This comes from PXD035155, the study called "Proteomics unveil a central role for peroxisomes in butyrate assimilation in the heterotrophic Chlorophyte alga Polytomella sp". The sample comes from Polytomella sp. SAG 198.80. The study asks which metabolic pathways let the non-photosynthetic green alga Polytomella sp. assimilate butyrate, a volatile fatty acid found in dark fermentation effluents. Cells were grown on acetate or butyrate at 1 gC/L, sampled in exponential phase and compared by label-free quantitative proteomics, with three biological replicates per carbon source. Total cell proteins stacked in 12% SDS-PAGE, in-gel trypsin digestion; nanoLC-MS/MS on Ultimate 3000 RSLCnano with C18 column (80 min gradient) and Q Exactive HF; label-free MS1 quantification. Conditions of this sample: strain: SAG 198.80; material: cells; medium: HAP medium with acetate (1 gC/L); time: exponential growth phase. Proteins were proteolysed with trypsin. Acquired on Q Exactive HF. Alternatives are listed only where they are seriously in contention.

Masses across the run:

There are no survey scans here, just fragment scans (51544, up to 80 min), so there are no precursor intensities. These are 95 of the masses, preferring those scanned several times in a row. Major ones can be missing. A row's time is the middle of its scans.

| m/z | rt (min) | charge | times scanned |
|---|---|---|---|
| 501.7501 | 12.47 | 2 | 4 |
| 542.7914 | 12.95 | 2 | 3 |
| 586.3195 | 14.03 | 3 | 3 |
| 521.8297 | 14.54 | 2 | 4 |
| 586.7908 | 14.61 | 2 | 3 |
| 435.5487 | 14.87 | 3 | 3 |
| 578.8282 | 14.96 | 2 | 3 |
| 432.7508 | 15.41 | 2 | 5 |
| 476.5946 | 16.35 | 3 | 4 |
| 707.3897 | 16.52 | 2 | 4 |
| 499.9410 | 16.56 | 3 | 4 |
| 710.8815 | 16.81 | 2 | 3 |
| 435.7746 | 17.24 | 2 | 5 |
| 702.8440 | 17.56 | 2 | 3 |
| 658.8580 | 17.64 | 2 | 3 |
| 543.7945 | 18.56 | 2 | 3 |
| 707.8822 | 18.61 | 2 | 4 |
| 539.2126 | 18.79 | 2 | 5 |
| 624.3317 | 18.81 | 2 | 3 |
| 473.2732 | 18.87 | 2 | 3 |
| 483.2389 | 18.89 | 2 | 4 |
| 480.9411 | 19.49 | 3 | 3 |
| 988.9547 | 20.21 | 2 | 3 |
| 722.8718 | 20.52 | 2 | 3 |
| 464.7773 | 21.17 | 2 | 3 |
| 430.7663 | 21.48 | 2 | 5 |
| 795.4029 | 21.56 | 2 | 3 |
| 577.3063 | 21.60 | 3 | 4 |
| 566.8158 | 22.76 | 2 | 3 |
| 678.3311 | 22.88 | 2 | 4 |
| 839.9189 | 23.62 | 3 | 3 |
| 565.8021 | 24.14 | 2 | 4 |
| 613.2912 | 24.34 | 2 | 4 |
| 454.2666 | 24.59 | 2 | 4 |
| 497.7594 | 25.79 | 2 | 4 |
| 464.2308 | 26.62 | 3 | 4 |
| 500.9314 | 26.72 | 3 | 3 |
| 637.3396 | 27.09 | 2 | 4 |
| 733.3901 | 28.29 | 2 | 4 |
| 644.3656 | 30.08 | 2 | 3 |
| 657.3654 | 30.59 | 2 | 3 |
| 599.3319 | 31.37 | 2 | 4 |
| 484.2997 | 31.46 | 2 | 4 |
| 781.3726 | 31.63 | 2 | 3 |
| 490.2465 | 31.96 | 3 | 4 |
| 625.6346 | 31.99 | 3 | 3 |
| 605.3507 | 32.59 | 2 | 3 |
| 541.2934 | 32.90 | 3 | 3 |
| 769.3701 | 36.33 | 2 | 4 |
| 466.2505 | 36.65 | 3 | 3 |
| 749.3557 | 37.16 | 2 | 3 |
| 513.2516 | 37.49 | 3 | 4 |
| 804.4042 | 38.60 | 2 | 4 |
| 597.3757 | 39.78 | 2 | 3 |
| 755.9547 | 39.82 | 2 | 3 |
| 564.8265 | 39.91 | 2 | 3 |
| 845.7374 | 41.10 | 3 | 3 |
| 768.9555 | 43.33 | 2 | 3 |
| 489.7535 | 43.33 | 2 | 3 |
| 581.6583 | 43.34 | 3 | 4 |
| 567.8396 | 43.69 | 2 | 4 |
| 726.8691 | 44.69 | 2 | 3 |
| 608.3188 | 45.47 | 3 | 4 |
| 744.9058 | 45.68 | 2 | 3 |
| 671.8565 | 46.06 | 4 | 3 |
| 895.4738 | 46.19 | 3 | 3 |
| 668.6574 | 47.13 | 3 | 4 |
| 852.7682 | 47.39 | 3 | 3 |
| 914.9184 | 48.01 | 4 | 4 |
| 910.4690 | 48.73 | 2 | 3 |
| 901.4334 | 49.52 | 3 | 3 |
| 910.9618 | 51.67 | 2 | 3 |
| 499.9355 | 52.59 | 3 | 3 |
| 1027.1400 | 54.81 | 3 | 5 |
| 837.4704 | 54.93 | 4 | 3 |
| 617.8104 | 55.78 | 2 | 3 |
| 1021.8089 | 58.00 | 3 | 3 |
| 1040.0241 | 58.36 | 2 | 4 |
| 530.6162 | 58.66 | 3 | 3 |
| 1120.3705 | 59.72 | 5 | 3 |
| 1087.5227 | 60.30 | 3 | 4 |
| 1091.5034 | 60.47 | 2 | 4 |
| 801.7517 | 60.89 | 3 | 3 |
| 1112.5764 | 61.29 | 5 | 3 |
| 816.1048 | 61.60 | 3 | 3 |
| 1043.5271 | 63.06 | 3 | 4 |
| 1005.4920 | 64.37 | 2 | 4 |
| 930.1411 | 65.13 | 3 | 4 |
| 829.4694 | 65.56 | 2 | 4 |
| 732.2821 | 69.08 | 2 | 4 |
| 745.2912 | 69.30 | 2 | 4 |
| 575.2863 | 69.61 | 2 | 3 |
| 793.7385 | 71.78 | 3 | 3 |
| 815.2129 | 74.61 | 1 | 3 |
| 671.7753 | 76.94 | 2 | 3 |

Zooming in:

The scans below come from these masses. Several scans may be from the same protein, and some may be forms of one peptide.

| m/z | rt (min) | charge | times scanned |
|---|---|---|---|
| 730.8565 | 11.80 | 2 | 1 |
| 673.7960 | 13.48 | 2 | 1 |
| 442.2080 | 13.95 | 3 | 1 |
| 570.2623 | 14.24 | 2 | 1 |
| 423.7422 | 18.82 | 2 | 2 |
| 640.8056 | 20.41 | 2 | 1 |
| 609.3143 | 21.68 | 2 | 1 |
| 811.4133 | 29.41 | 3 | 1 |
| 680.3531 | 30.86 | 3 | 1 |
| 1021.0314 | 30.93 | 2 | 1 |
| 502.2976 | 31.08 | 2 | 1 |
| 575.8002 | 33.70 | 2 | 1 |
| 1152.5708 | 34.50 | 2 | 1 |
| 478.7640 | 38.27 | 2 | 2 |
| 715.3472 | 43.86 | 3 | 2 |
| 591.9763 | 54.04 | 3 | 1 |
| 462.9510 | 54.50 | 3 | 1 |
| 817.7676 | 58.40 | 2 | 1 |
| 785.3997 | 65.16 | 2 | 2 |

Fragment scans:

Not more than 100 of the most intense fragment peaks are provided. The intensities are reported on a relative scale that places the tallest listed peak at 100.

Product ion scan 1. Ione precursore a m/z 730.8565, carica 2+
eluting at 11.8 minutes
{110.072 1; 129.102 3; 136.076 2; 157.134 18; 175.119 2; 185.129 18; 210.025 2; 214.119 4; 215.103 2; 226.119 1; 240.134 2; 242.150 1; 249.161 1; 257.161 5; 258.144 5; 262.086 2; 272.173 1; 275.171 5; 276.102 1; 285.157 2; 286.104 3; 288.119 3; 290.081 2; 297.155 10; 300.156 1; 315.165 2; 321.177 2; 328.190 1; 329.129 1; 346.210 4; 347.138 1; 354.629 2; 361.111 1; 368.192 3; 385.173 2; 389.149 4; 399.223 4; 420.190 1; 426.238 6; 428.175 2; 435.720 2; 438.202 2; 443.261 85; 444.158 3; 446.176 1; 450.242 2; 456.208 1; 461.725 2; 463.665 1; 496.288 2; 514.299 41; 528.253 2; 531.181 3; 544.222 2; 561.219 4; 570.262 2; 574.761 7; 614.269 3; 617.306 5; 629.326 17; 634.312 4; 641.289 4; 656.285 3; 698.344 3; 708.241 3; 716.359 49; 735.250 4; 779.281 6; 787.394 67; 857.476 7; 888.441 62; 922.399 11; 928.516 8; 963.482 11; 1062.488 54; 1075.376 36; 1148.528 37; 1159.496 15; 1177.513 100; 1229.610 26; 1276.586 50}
Assignment: AIVDC(+71.04)TASDAPAQK - 90%
From: ACT domain-containing protein (PPAR00522_LOCUS12570, A0A7S0V0Y4, Polytomella parva)
Ions assigned: y1-H2O at 129.102, a2 at 157.134, b2 at 185.129, VD internal at 215.103, APA internal at 240.134, y2-H2O at 257.161, y2-NH3 at 258.144, DC(+71.04)-CO internal at 262.086, y2 at 275.171, C(+71.04)T internal at 276.102, DC(+71.04) internal at 290.081, PAQ internal at 297.155, IVD internal at 328.190, C(+71.04)TA-H2O internal at 329.129, y3 at 346.210, C(+71.04)TA internal at 347.138, APAQ internal at 368.192, VDC(+71.04) internal at 389.149, b4 at 399.223, y4-NH3 at 426.238, y9-H2O^2+ at 435.720, y4 at 443.261, y5 at 514.299, y6 at 629.326, y7-H2O at 698.344, y7 at 716.359, y8 at 787.394, y9 at 888.441, y10 at 1062.488, y11-H2O at 1159.496, y11 at 1177.513, y12 at 1276.586

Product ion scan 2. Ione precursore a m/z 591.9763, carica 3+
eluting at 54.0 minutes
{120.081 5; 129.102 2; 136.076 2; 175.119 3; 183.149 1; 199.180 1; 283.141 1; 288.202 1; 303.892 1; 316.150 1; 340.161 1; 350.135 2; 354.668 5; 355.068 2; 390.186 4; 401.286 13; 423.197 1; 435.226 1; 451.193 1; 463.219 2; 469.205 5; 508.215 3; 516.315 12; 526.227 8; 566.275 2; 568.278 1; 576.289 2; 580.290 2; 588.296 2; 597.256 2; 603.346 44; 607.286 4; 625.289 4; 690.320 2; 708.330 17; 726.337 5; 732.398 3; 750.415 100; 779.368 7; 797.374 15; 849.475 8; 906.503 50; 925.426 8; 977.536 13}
Assignment: GPGAGADVTAAGVFSDLLR - 99%
From: ACT domain-containing protein (PPAR00522_LOCUS12570, A0A7S0V0Y4, Polytomella parva)
Ions assigned: imm F at 120.081, y1 at 175.119, b4 at 283.141, y2 at 288.202, DVT internal at 316.150, b5 at 340.161, FSD internal at 350.135, y3 at 401.286, FSDL internal at 463.219, PGAGAD internal at 469.205, b7-H2O at 508.215, y4 at 516.315, b7 at 526.227, y5 at 603.346, b8-H2O at 607.286, b8 at 625.289, b9-H2O at 708.330, b9 at 726.337, y6-H2O at 732.398, y6 at 750.415, b10-H2O at 779.368, b10 at 797.374, y7 at 849.475, y8 at 906.503, b12 at 925.426, y9 at 977.536

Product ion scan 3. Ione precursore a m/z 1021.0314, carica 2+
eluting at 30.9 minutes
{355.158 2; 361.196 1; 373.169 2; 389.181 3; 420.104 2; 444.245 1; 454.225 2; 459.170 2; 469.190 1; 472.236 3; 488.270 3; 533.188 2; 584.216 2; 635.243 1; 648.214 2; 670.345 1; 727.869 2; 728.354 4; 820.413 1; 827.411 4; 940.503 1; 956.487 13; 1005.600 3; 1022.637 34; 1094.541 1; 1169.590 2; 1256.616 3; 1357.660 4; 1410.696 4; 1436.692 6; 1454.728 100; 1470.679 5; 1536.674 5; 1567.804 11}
Assignment: AATEVIPTSTQIVHTEWR isolated at M+2 - 99%
From: ACT domain-containing protein (PPAR00522_LOCUS12570, A0A7S0V0Y4, Polytomella parva)
Ions assigned: b4-H2O at 355.158, y2 at 361.196, b4 at 373.169, a5 at 444.245, b5-H2O at 454.225, b5 at 472.236, y11-H2O^2+ at 670.345, y12^2+ at 727.869, y5 at 728.354, y6 at 827.411, y7 at 940.503, y9 at 1169.590, y10 at 1256.616, y11 at 1357.660, y12-H2O at 1436.692, y12 at 1454.728, y13 at 1567.804

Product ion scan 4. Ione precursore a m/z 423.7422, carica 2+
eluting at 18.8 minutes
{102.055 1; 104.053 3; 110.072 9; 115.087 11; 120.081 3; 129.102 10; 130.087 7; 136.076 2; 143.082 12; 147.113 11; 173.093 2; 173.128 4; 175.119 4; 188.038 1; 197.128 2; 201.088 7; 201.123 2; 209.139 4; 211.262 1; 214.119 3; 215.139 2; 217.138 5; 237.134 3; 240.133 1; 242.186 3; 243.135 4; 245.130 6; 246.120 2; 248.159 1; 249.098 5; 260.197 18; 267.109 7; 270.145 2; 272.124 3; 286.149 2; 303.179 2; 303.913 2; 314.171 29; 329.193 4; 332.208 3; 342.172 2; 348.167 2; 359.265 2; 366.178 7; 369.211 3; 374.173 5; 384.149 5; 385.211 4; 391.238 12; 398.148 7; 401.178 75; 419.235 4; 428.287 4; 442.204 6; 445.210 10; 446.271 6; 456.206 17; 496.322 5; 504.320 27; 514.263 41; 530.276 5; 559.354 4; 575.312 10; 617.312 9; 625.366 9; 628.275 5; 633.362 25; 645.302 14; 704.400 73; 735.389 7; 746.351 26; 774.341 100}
Assignment: AAAELMLK - 99%
From: ACT domain-containing protein (PPAR00522_LOCUS12570, A0A7S0V0Y4, Polytomella parva)
Ions assigned: imm E at 102.055, imm M at 104.053, a2 at 115.087, y1-H2O at 129.102, y1-NH3 at 130.087, b2 at 143.082, y1 at 147.113, b3 at 214.119, y2-H2O at 242.186, y2 at 260.197, AAE internal at 272.124, AEL internal at 314.171, ELM internal at 374.173, AAEL internal at 385.211, y3 at 391.238, AELM internal at 445.210, y4 at 504.320, y5 at 633.362, y6 at 704.400

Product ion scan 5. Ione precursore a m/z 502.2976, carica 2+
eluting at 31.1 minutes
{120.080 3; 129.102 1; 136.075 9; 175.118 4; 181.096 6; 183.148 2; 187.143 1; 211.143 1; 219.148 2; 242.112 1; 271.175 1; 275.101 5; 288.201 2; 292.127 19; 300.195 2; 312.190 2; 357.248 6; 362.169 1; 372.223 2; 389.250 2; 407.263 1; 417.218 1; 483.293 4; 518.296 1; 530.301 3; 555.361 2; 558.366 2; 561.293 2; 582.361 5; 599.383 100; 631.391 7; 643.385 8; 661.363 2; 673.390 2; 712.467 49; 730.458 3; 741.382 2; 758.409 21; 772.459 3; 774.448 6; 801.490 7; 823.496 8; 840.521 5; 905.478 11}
Assignment: YQIPITIR - 99%
From: ACT domain-containing protein (PPAR00522_LOCUS12570, A0A7S0V0Y4, Polytomella parva)
Ions assigned: imm Y at 136.075, y1 at 175.118, IP-CO internal at 183.148, IP internal at 211.143, y2-NH3 at 271.175, b2-NH3 at 275.101, y2 at 288.201, b2 at 292.127, y5^2+ at 300.195, PIT internal at 312.190, y3-NH3 at 372.223, y3 at 389.250, y5-NH3 at 582.361, y5 at 599.383, y6 at 712.467, y7-NH3 at 823.496, y7 at 840.521

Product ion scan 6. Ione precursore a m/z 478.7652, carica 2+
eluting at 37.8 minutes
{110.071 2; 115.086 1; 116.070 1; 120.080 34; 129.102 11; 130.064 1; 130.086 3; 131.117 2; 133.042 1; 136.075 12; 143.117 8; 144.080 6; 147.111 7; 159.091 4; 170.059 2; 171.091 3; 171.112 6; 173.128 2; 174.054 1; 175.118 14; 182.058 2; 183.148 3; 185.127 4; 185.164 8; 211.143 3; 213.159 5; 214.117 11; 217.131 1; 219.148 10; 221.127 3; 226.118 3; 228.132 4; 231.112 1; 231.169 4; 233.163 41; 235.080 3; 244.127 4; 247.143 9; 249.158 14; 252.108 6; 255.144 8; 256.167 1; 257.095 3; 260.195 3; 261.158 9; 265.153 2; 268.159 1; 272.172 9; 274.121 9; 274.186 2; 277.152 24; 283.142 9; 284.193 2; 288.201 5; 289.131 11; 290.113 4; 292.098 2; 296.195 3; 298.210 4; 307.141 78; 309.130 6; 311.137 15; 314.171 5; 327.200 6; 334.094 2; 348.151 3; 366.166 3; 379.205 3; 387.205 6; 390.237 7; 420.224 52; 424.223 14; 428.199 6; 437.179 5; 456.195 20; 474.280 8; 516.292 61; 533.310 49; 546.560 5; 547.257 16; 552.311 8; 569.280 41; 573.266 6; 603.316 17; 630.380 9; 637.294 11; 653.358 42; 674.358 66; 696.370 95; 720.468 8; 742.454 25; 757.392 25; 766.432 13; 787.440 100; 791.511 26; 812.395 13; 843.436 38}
Assignment: LFYLLC(+57.02)K - 99%
From: ACT domain-containing protein (PPAR00522_LOCUS12570, A0A7S0V0Y4, Polytomella parva)
Ions assigned: imm F at 120.080, y1-H2O at 129.102, y1-NH3 at 130.086, imm C(cam) at 133.042, imm Y at 136.075, y1 at 147.111, a2 at 233.163, b2 at 261.158, y2-H2O at 289.131, y2-NH3 at 290.113, y2 at 307.141, LLC(+57.02) internal at 387.205, YLL internal at 390.237, y3 at 420.224, b3 at 424.223, y4 at 533.310, y5 at 696.370, y6 at 843.436

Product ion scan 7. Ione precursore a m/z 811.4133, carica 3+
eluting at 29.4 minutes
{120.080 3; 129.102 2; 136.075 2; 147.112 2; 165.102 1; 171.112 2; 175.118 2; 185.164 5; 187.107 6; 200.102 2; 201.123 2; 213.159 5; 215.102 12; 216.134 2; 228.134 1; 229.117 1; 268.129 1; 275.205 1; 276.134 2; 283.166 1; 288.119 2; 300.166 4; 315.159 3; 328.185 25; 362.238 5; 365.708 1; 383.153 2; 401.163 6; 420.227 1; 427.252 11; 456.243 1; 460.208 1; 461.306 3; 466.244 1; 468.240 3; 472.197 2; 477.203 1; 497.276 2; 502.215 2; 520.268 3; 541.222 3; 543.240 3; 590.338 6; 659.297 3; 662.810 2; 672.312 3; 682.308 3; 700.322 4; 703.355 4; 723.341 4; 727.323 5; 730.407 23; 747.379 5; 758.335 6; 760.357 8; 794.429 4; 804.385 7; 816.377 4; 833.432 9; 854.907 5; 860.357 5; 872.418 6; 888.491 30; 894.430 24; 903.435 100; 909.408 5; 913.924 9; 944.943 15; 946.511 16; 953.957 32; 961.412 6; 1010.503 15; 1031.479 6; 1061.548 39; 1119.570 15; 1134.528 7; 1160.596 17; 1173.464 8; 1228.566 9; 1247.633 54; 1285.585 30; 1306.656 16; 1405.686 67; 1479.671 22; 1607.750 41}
Assignment: DVLVVTPTSDGTSVDLNEEVSKK - 99%
From: ACT domain-containing protein (PPAR00522_LOCUS12570, A0A7S0V0Y4, Polytomella parva)
Ions assigned: y1-H2O at 129.102, y1 at 147.112, VL-CO internal at 185.164, a2 at 187.107, VT internal at 201.123, VL internal at 213.159, b2 at 215.102, SK internal at 216.134, LN internal at 228.134, DL internal at 229.117, y2 at 275.205, b3 at 328.185, y3 at 362.238, PTSD internal at 401.163, b4 at 427.252, y4 at 461.306, DLNE internal at 472.197, y5 at 590.338, y13^2+ at 703.355, y15^2+ at 804.385, y7 at 833.432, y16^2+ at 854.907, y17-H2O^2+ at 894.430, y17^2+ at 903.435, y18-H2O^2+ at 944.943, y8 at 946.511, y18^2+ at 953.957, y9 at 1061.548, y10 at 1160.596, y11 at 1247.633, y15 at 1607.750

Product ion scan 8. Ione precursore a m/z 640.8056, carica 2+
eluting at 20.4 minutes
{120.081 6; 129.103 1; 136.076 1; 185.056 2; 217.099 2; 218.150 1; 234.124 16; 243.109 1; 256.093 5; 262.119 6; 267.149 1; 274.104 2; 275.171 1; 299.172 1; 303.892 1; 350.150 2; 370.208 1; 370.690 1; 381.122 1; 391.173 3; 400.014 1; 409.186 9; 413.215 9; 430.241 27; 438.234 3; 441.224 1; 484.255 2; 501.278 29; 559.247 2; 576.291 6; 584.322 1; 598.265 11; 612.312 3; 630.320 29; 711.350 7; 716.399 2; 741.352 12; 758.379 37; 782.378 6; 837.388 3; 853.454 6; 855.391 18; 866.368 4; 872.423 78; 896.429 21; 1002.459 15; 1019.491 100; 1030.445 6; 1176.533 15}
Assignment: NFFNQEAPGTR - 99%
From: ACT domain-containing protein (PPAR00522_LOCUS12570, A0A7S0V0Y4, Polytomella parva)
Ions assigned: imm F at 120.081, a2 at 234.124, NQ internal at 243.109, b2 at 262.119, y7-H2O^2+ at 370.690, b3-H2O at 391.173, b3 at 409.186, y4-NH3 at 413.215, y4 at 430.241, y5-NH3 at 484.255, y5 at 501.278, y6-H2O at 612.312, y6 at 630.320, y7-NH3 at 741.352, y7 at 758.379, y8-NH3 at 855.391, y8 at 872.423, y9-NH3 at 1002.459, y9 at 1019.491

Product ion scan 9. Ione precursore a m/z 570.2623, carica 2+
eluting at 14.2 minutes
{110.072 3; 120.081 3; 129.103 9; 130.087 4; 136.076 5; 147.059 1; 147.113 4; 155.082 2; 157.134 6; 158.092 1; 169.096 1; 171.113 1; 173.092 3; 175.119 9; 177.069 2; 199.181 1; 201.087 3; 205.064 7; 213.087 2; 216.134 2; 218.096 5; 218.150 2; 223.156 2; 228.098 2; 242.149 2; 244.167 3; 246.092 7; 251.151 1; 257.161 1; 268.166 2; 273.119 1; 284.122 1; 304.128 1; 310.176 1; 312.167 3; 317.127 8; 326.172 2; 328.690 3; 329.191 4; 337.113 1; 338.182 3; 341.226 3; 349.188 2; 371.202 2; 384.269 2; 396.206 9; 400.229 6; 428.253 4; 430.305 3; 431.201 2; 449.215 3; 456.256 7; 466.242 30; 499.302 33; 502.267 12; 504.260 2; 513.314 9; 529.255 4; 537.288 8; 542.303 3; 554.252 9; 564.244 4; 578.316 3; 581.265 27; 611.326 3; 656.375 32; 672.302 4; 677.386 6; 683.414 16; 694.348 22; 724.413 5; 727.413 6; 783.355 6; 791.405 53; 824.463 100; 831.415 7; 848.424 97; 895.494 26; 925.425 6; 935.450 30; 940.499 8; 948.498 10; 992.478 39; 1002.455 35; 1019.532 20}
Assignment: M(+15.99)GSGPLDQYR - 99%
From: ACT domain-containing protein (PPAR00522_LOCUS12570, A0A7S0V0Y4, Polytomella parva)
Ions assigned: imm Y at 136.076, GP internal at 155.082, y1-NH3 at 158.092, y1 at 175.119, a2 at 177.069, b2 at 205.064, b3-CH4SO at 228.098, GPL internal at 268.166, PLD internal at 326.172, y2 at 338.182, y6^2+ at 396.206, y3-NH3 at 449.215, y3 at 466.242, y4-NH3 at 564.244, y4 at 581.265, y5 at 694.348, y6 at 791.405, y7 at 848.424, y8 at 935.450, y9 at 992.478

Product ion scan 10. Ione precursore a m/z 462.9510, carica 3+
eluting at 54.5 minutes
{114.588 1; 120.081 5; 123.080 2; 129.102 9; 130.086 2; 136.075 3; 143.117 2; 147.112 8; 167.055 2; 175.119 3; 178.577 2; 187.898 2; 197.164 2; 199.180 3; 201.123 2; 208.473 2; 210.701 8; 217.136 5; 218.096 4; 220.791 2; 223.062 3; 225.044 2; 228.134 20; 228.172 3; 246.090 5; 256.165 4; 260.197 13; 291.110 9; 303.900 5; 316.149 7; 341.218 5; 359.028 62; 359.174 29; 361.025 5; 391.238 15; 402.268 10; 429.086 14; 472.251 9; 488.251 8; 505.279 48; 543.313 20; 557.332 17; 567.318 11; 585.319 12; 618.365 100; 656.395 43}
Assignment: VKVTDLILNMIK - 99%
From: ACT domain-containing protein (PPAR00522_LOCUS12570, A0A7S0V0Y4, Polytomella parva)
Ions assigned: b2^2+ at 114.588, y1-H2O at 129.102, y1-NH3 at 130.086, y1 at 147.112, VT internal at 201.123, NM-CO internal at 218.096, LN internal at 228.134, b2 at 228.172, NM internal at 246.090, y2 at 260.197, VTD internal at 316.149, ILN internal at 341.218, LNM internal at 359.174, y3 at 391.238, y4-NH3 at 488.251, y4 at 505.279, b5 at 543.313, y5 at 618.365, b6 at 656.395

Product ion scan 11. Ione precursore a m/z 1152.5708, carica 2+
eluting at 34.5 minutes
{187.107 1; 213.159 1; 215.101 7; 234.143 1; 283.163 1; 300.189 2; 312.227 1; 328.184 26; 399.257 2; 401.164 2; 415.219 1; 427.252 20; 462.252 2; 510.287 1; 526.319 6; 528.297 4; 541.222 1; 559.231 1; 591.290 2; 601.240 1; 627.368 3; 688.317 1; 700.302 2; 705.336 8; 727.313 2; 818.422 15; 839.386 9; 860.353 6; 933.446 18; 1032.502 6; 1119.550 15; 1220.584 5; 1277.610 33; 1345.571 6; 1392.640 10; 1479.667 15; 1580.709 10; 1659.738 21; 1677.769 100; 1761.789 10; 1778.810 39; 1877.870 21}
Against scan 7, this peptide measures about 128.09 Da lighter. Shared peaks include that scan's b2, b3 and b4. Shifted by that mass: scan 7's y3 to 234.143 (y2 here), y5 to 462.252 (y4 here), y7 to 705.336 (y6 here), y8 to 818.422 (y7 here), y9 to 933.446 (y8 here).
Assignment: DVLVVTPTSDGTSVDLNEEVSK - 99%
From: ACT domain-containing protein (PPAR00522_LOCUS12570, A0A7S0V0Y4, Polytomella parva)
Ions assigned: a2 at 187.107, VL internal at 213.159, b2 at 215.101, y2 at 234.143, a3 at 300.189, VLV internal at 312.227, b3 at 328.184, a4 at 399.257, PTSD internal at 401.164, SVDL internal at 415.219, b4 at 427.252, y4 at 462.252, b5 at 526.319, PTSDGT internal at 559.231, y5 at 591.290, b6 at 627.368, y6-NH3 at 688.317, y6 at 705.336, y7 at 818.422, y16^2+ at 839.386, y8 at 933.446, y9 at 1032.502, y10 at 1119.550, y11 at 1220.584, y12 at 1277.610, y13 at 1392.640, y14 at 1479.667, y15 at 1580.709, y16-H2O at 1659.738, y16 at 1677.769, y17-NH3 at 1761.789, y17 at 1778.810, y18 at 1877.870

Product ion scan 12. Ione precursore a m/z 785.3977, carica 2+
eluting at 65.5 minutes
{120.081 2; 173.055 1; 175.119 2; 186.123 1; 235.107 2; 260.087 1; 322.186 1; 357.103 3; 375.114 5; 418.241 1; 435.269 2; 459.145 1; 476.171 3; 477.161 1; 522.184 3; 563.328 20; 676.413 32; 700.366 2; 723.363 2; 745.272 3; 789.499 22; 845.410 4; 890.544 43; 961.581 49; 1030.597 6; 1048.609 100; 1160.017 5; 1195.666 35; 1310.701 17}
Assignment: N(+0.98)GSDFSATILGALFR - 98%
From: ACT domain-containing protein (PPAR00522_LOCUS12570, A0A7S0V0Y4, Polytomella parva)
Ions assigned: imm F at 120.081, b2 at 173.055, y1 at 175.119, FS internal at 235.107, b3 at 260.087, y2 at 322.186, b4-H2O at 357.103, b4 at 375.114, y3-NH3 at 418.241, y3 at 435.269, b5 at 522.184, y5 at 563.328, y6 at 676.413, y7 at 789.499, y8 at 890.544, y9 at 961.581, y10-H2O at 1030.597, y10 at 1048.609, y12 at 1310.701

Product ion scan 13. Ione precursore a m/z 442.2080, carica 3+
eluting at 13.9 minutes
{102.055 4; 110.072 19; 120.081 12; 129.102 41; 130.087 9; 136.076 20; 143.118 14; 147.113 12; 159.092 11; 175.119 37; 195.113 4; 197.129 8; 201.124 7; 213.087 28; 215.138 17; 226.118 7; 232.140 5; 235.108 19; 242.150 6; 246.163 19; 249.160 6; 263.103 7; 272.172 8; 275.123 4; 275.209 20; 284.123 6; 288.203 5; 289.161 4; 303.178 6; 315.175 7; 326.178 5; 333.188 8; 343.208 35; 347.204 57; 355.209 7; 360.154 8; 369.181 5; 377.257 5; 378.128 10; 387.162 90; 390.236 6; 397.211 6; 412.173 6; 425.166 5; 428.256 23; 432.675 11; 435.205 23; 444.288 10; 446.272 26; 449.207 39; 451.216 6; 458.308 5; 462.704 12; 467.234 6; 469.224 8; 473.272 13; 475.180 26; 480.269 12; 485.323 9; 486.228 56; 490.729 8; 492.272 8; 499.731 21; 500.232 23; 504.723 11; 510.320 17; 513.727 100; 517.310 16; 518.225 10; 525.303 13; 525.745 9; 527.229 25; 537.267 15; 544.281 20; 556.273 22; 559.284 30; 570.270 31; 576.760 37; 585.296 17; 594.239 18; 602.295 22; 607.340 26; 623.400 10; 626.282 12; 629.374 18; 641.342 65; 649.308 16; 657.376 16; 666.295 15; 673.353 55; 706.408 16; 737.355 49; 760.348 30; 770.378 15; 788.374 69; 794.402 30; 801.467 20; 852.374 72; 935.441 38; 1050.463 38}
Assignment: IPDFDAEM(+15.99)DKK - 90%
From: ACT domain-containing protein (PPAR00522_LOCUS12570, A0A7S0V0Y4, Polytomella parva)
Ions assigned: imm E at 102.055, imm F at 120.081, y1-H2O at 129.102, y1-NH3 at 130.087, y1 at 147.113, y2 at 275.209, y6^2+ at 369.181, y3 at 390.236, y4-CH4SO at 473.272, y8^2+ at 500.232, y4 at 537.267, y6-CH4SO at 673.353, y6 at 737.355, y7 at 852.374
Probably mixed in: SATKDEQHEILAVTAR, 4+, precursor 442.99. Ions: y1 at 175.119, y3 at 347.204, y4 at 446.272, y5 at 517.310, b7 at 760.348

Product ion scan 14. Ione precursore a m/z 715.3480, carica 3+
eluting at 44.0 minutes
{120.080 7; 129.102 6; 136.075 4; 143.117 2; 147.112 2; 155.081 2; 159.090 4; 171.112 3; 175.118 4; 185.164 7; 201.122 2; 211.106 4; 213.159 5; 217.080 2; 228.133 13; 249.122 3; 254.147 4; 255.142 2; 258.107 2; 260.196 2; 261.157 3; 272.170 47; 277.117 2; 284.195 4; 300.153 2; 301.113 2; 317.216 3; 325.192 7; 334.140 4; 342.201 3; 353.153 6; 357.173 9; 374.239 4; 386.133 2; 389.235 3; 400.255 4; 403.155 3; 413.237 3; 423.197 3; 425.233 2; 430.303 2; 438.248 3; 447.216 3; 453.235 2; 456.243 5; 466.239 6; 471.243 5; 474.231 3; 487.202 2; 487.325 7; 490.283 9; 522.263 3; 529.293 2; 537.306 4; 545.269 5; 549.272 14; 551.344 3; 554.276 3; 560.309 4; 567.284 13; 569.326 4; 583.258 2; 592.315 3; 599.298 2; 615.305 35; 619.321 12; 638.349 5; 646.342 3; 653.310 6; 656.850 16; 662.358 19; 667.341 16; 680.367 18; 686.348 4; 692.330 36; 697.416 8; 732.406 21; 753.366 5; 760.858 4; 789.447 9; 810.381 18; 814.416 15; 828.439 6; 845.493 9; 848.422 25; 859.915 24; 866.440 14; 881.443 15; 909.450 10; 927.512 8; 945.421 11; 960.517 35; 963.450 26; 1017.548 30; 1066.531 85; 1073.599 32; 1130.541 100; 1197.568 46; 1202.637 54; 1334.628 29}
Assignment: SQHITIWTDVDGVFSADPR - 99%
From: ACT domain-containing protein (PPAR00522_LOCUS12570, A0A7S0V0Y4, Polytomella parva)
Ions assigned: imm F at 120.080, imm W at 159.090, y1 at 175.118, y2-NH3 at 255.142, y2 at 272.170, b3 at 353.153, b4 at 466.239, y5 at 545.269, b5-H2O at 549.272, b5 at 567.284, b6-H2O at 662.358, b6 at 680.367, y6 at 692.330, y8 at 848.422, b7 at 866.440, y9 at 963.450
Probably mixed in: VAGPVVVADHMGGAAMYELVR, 3+, precursor 714.70. Ions: b2 at 171.112, b3 at 228.133, y10 at 1066.531, y11 at 1197.568, y12 at 1334.628

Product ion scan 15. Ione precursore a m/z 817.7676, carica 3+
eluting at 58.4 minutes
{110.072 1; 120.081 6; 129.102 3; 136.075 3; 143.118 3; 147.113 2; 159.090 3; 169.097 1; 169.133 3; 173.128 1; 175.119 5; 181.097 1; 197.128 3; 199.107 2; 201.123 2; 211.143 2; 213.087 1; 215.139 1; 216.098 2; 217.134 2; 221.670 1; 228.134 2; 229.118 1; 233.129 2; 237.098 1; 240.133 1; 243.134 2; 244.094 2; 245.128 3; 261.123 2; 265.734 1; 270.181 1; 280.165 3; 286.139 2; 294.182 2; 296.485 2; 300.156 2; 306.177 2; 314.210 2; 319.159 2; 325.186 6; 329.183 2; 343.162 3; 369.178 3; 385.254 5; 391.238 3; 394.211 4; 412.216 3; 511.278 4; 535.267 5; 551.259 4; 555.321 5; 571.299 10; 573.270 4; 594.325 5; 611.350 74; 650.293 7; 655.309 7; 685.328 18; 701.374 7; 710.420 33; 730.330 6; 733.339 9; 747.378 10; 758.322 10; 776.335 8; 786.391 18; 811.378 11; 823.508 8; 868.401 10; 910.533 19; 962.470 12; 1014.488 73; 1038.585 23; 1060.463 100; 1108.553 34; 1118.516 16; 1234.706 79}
Assignment: ESGLM(+15.99)LELNDVPVQSLVPEPLR - 90%
From: ACT domain-containing protein (PPAR00522_LOCUS12570, A0A7S0V0Y4, Polytomella parva)
Ions assigned: y1 at 175.119, y5^2+ at 306.177, PVQ internal at 325.186, QSL internal at 329.183, LND internal at 343.162, b4-H2O at 369.178, y3 at 385.254, PVQS internal at 412.216, y9-NH3^2+ at 511.278, y5-NH3 at 594.325, y5 at 611.350, y6 at 710.420, b7 at 776.335, y7 at 823.508, y8 at 910.533, y9 at 1038.585, b10 at 1118.516, y11 at 1234.706

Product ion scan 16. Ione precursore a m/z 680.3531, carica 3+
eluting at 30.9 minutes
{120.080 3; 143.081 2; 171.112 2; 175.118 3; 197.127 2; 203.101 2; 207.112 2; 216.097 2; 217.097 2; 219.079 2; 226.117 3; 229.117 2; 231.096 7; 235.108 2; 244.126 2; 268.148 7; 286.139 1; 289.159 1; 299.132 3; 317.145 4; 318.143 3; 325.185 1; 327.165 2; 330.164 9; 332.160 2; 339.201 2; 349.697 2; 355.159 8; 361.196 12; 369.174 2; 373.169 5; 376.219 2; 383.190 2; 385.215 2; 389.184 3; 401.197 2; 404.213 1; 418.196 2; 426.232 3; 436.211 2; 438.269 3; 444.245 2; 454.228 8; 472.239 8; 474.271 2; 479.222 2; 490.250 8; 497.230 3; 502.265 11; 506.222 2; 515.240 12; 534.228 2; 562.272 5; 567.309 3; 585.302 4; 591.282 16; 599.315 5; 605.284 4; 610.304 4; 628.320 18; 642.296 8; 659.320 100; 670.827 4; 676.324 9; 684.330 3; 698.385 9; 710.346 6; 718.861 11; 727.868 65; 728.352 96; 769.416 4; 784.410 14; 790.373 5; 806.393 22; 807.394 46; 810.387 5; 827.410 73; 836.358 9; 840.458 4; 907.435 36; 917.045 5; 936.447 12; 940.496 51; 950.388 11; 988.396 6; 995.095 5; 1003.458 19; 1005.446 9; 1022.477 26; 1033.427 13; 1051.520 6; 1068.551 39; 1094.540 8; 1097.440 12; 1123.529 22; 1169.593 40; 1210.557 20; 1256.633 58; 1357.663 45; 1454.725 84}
Assignment: AATEVIPTSTQIVHTEWR - 99%
From: ACT domain-containing protein (PPAR00522_LOCUS12570, A0A7S0V0Y4, Polytomella parva)
Ions assigned: b2 at 143.081, y1 at 175.118, TE-CO internal at 203.101, b3-H2O at 226.117, EV internal at 229.117, TE internal at 231.096, b3 at 244.126, PTS internal at 286.139, STQ-H2O internal at 299.132, STQ internal at 317.145, TEV internal at 330.164, b4-H2O at 355.159, y2 at 361.196, b4 at 373.169, ATEV internal at 401.197, a5 at 444.245, b5-H2O at 454.228, b5 at 472.239, PTSTQ internal at 515.240, b6-H2O at 567.309, y9^2+ at 585.302, y4 at 591.282, y11-NH3^2+ at 670.827, y12-H2O^2+ at 718.861, y12^2+ at 727.868, y5 at 728.352, y13^2+ at 784.410, y6-NH3 at 810.387, y6 at 827.410, y7 at 940.496, y8-NH3 at 1051.520, y8 at 1068.551, y9 at 1169.593, y10 at 1256.633, y11 at 1357.663, y12 at 1454.725
Probably mixed in: M(+15.99)ALGLPVAAVM(+15.99)NC(+57.02)ADNTGAK, 3+, precursor 679.32. Ions: b2 at 219.079, b3 at 332.160, y4 at 376.219, b4 at 389.184, b5 at 502.265, b6 at 599.315, y6 at 605.284, y7 at 676.324, b7 at 698.385, b9 at 840.458, y9 at 950.388

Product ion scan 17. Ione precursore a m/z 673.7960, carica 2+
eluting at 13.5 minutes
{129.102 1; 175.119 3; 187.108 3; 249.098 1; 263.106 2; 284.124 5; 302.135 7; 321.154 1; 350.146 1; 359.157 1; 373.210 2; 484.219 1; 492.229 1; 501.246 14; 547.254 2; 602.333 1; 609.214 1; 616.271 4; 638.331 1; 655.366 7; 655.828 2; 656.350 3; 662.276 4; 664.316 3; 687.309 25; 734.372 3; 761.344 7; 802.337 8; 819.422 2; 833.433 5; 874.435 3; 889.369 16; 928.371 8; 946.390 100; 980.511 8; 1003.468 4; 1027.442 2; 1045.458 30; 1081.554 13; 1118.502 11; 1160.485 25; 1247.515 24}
Assignment: VSDVGSDADYYR - 99%
From: ACT domain-containing protein (PPAR00522_LOCUS12570, A0A7S0V0Y4, Polytomella parva)
Ions assigned: y1 at 175.119, b2 at 187.108, b3-H2O at 284.124, b3 at 302.135, y2-NH3 at 321.154, SDVG internal at 359.157, y3-NH3 at 484.219, y3 at 501.246, y4 at 616.271, y5 at 687.309, y6 at 802.337, y7 at 889.369, y8-H2O at 928.371, y8 at 946.390, y9-H2O at 1027.442, y9 at 1045.458, y10 at 1160.485, y11 at 1247.515
Probably mixed in: QHTFVETESIR, 2+, precursor 673.84. Ions: y6 at 734.372, y7 at 833.433, y8 at 980.511, y9 at 1081.554

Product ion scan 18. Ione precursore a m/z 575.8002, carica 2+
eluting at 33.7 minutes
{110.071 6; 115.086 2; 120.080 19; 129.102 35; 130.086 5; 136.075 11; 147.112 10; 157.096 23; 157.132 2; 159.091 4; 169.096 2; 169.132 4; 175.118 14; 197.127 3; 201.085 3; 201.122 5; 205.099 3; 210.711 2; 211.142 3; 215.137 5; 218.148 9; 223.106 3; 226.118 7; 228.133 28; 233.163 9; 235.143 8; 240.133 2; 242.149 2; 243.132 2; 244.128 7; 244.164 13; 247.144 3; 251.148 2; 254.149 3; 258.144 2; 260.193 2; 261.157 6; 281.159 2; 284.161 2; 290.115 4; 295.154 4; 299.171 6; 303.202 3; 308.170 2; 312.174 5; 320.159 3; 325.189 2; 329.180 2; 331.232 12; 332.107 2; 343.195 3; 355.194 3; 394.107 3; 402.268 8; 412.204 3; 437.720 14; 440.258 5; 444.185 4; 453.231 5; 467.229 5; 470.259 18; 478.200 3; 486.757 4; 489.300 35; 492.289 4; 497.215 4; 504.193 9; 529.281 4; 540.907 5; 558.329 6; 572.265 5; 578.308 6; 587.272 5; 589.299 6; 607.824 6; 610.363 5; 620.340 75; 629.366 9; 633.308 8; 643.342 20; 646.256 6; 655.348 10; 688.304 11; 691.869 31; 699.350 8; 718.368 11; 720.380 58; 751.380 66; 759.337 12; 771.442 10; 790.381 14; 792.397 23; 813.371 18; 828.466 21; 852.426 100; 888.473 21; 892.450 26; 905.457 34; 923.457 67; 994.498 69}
Assignment: GVAATMMSALAK - 99%
From: ACT domain-containing protein (PPAR00522_LOCUS12570, A0A7S0V0Y4, Polytomella parva)
Ions assigned: a2 at 129.102, y1-NH3 at 130.086, y1 at 147.112, b2 at 157.096, y2-NH3 at 201.122, y2 at 218.148, AAT-H2O internal at 226.118, b3 at 228.133, VAA internal at 242.149, AAT internal at 244.128, b4-H2O at 281.159, MSA internal at 290.115, b4 at 299.171, y3 at 331.232, VAAT internal at 343.195, y4 at 402.268, y9-H2O^2+ at 453.231, y5 at 489.300, y6 at 620.340, y7 at 751.380, y8 at 852.426, y9-H2O at 905.457, y9 at 923.457, y10 at 994.498

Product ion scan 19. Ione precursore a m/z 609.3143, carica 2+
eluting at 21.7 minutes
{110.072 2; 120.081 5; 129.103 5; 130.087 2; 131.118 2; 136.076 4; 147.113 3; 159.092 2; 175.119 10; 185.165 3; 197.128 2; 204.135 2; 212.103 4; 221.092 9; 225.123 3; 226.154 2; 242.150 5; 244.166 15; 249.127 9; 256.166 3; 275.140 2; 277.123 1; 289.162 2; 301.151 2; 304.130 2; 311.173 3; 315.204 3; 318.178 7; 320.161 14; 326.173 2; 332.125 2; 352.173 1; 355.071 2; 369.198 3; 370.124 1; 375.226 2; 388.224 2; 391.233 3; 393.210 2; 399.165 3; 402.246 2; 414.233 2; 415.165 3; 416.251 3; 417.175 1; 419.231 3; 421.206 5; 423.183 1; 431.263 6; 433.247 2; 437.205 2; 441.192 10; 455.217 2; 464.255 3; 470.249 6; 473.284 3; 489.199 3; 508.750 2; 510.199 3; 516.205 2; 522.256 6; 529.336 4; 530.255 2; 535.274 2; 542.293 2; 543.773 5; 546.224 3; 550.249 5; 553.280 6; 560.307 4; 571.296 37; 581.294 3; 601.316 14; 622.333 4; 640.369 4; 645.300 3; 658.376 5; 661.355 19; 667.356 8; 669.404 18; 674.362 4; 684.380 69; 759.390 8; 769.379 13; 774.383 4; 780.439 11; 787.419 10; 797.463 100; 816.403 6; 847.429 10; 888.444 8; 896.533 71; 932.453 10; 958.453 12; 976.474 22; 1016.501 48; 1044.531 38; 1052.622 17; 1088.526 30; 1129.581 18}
Assignment: LQEWTELNGK - 90%
From: ACT domain-containing protein (PPAR00522_LOCUS12570, A0A7S0V0Y4, Polytomella parva)
Ions assigned: y1-H2O at 129.103, y1-NH3 at 130.087, y1 at 147.113, imm W at 159.092, y2 at 204.135, b2-NH3 at 225.123, b2 at 242.150, y3-NH3 at 301.151, y3 at 318.178, y4-NH3 at 414.233, y4 at 431.263, y5-H2O at 542.293, y9-H2O^2+ at 543.773, y5 at 560.307, y6 at 661.355, y7 at 847.429, y8-H2O at 958.453, y8 at 976.474

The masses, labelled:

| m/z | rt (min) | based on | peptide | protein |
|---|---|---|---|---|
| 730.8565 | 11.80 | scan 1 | AIVDC(+71.04)TASDAPAQK | ACT domain-containing protein (A0A7S0V0Y4) |
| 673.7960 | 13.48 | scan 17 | VSDVGSDADYYR | ACT domain-containing protein (A0A7S0V0Y4) |
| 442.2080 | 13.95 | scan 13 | IPDFDAEM(+15.99)DKK | ACT domain-containing protein (A0A7S0V0Y4) |
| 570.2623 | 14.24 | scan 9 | M(+15.99)GSGPLDQYR | ACT domain-containing protein (A0A7S0V0Y4) |
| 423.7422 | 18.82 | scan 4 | AAAELMLK | ACT domain-containing protein (A0A7S0V0Y4) |
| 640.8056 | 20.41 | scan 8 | NFFNQEAPGTR | ACT domain-containing protein (A0A7S0V0Y4) |
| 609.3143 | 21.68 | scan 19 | LQEWTELNGK | ACT domain-containing protein (A0A7S0V0Y4) |
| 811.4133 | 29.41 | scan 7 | DVLVVTPTSDGTSVDLNEEVSKK | ACT domain-containing protein (A0A7S0V0Y4) |
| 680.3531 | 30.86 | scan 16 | AATEVIPTSTQIVHTEWR | ACT domain-containing protein (A0A7S0V0Y4) |
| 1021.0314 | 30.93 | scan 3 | AATEVIPTSTQIVHTEWR isolated at M+2 | ACT domain-containing protein (A0A7S0V0Y4) |
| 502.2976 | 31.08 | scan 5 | YQIPITIR | ACT domain-containing protein (A0A7S0V0Y4) |
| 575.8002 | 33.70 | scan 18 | GVAATMMSALAK | ACT domain-containing protein (A0A7S0V0Y4) |
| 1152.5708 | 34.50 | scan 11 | DVLVVTPTSDGTSVDLNEEVSK | ACT domain-containing protein (A0A7S0V0Y4) |
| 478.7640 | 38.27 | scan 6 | LFYLLC(+57.02)K | ACT domain-containing protein (A0A7S0V0Y4) |
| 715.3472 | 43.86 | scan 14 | SQHITIWTDVDGVFSADPR | ACT domain-containing protein (A0A7S0V0Y4) |
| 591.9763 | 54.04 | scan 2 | GPGAGADVTAAGVFSDLLR | ACT domain-containing protein (A0A7S0V0Y4) |
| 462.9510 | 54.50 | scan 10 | VKVTDLILNMIK | ACT domain-containing protein (A0A7S0V0Y4) |
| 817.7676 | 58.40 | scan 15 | ESGLM(+15.99)LELNDVPVQSLVPEPLR | ACT domain-containing protein (A0A7S0V0Y4) |
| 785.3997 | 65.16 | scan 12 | N(+0.98)GSDFSATILGALFR | ACT domain-containing protein (A0A7S0V0Y4) |

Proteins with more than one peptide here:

- Scans 1, 2, 3, 4, 5, 6, 7, 8, 9, 10, 11, 12, 13, 14, 15, 16, 17, 18 and 19: 18 peptides of ACT domain-containing protein (PPAR00522_LOCUS12570, A0A7S0V0Y4, Polytomella parva). These scans cover residues 71-88, 105-112, 132-143, 223-229, 242-264, 266-275, 299-332, 370-400, 510-521, 650-663, 681-690, 789-810, 822-832 and 895-913 of its 922 residues.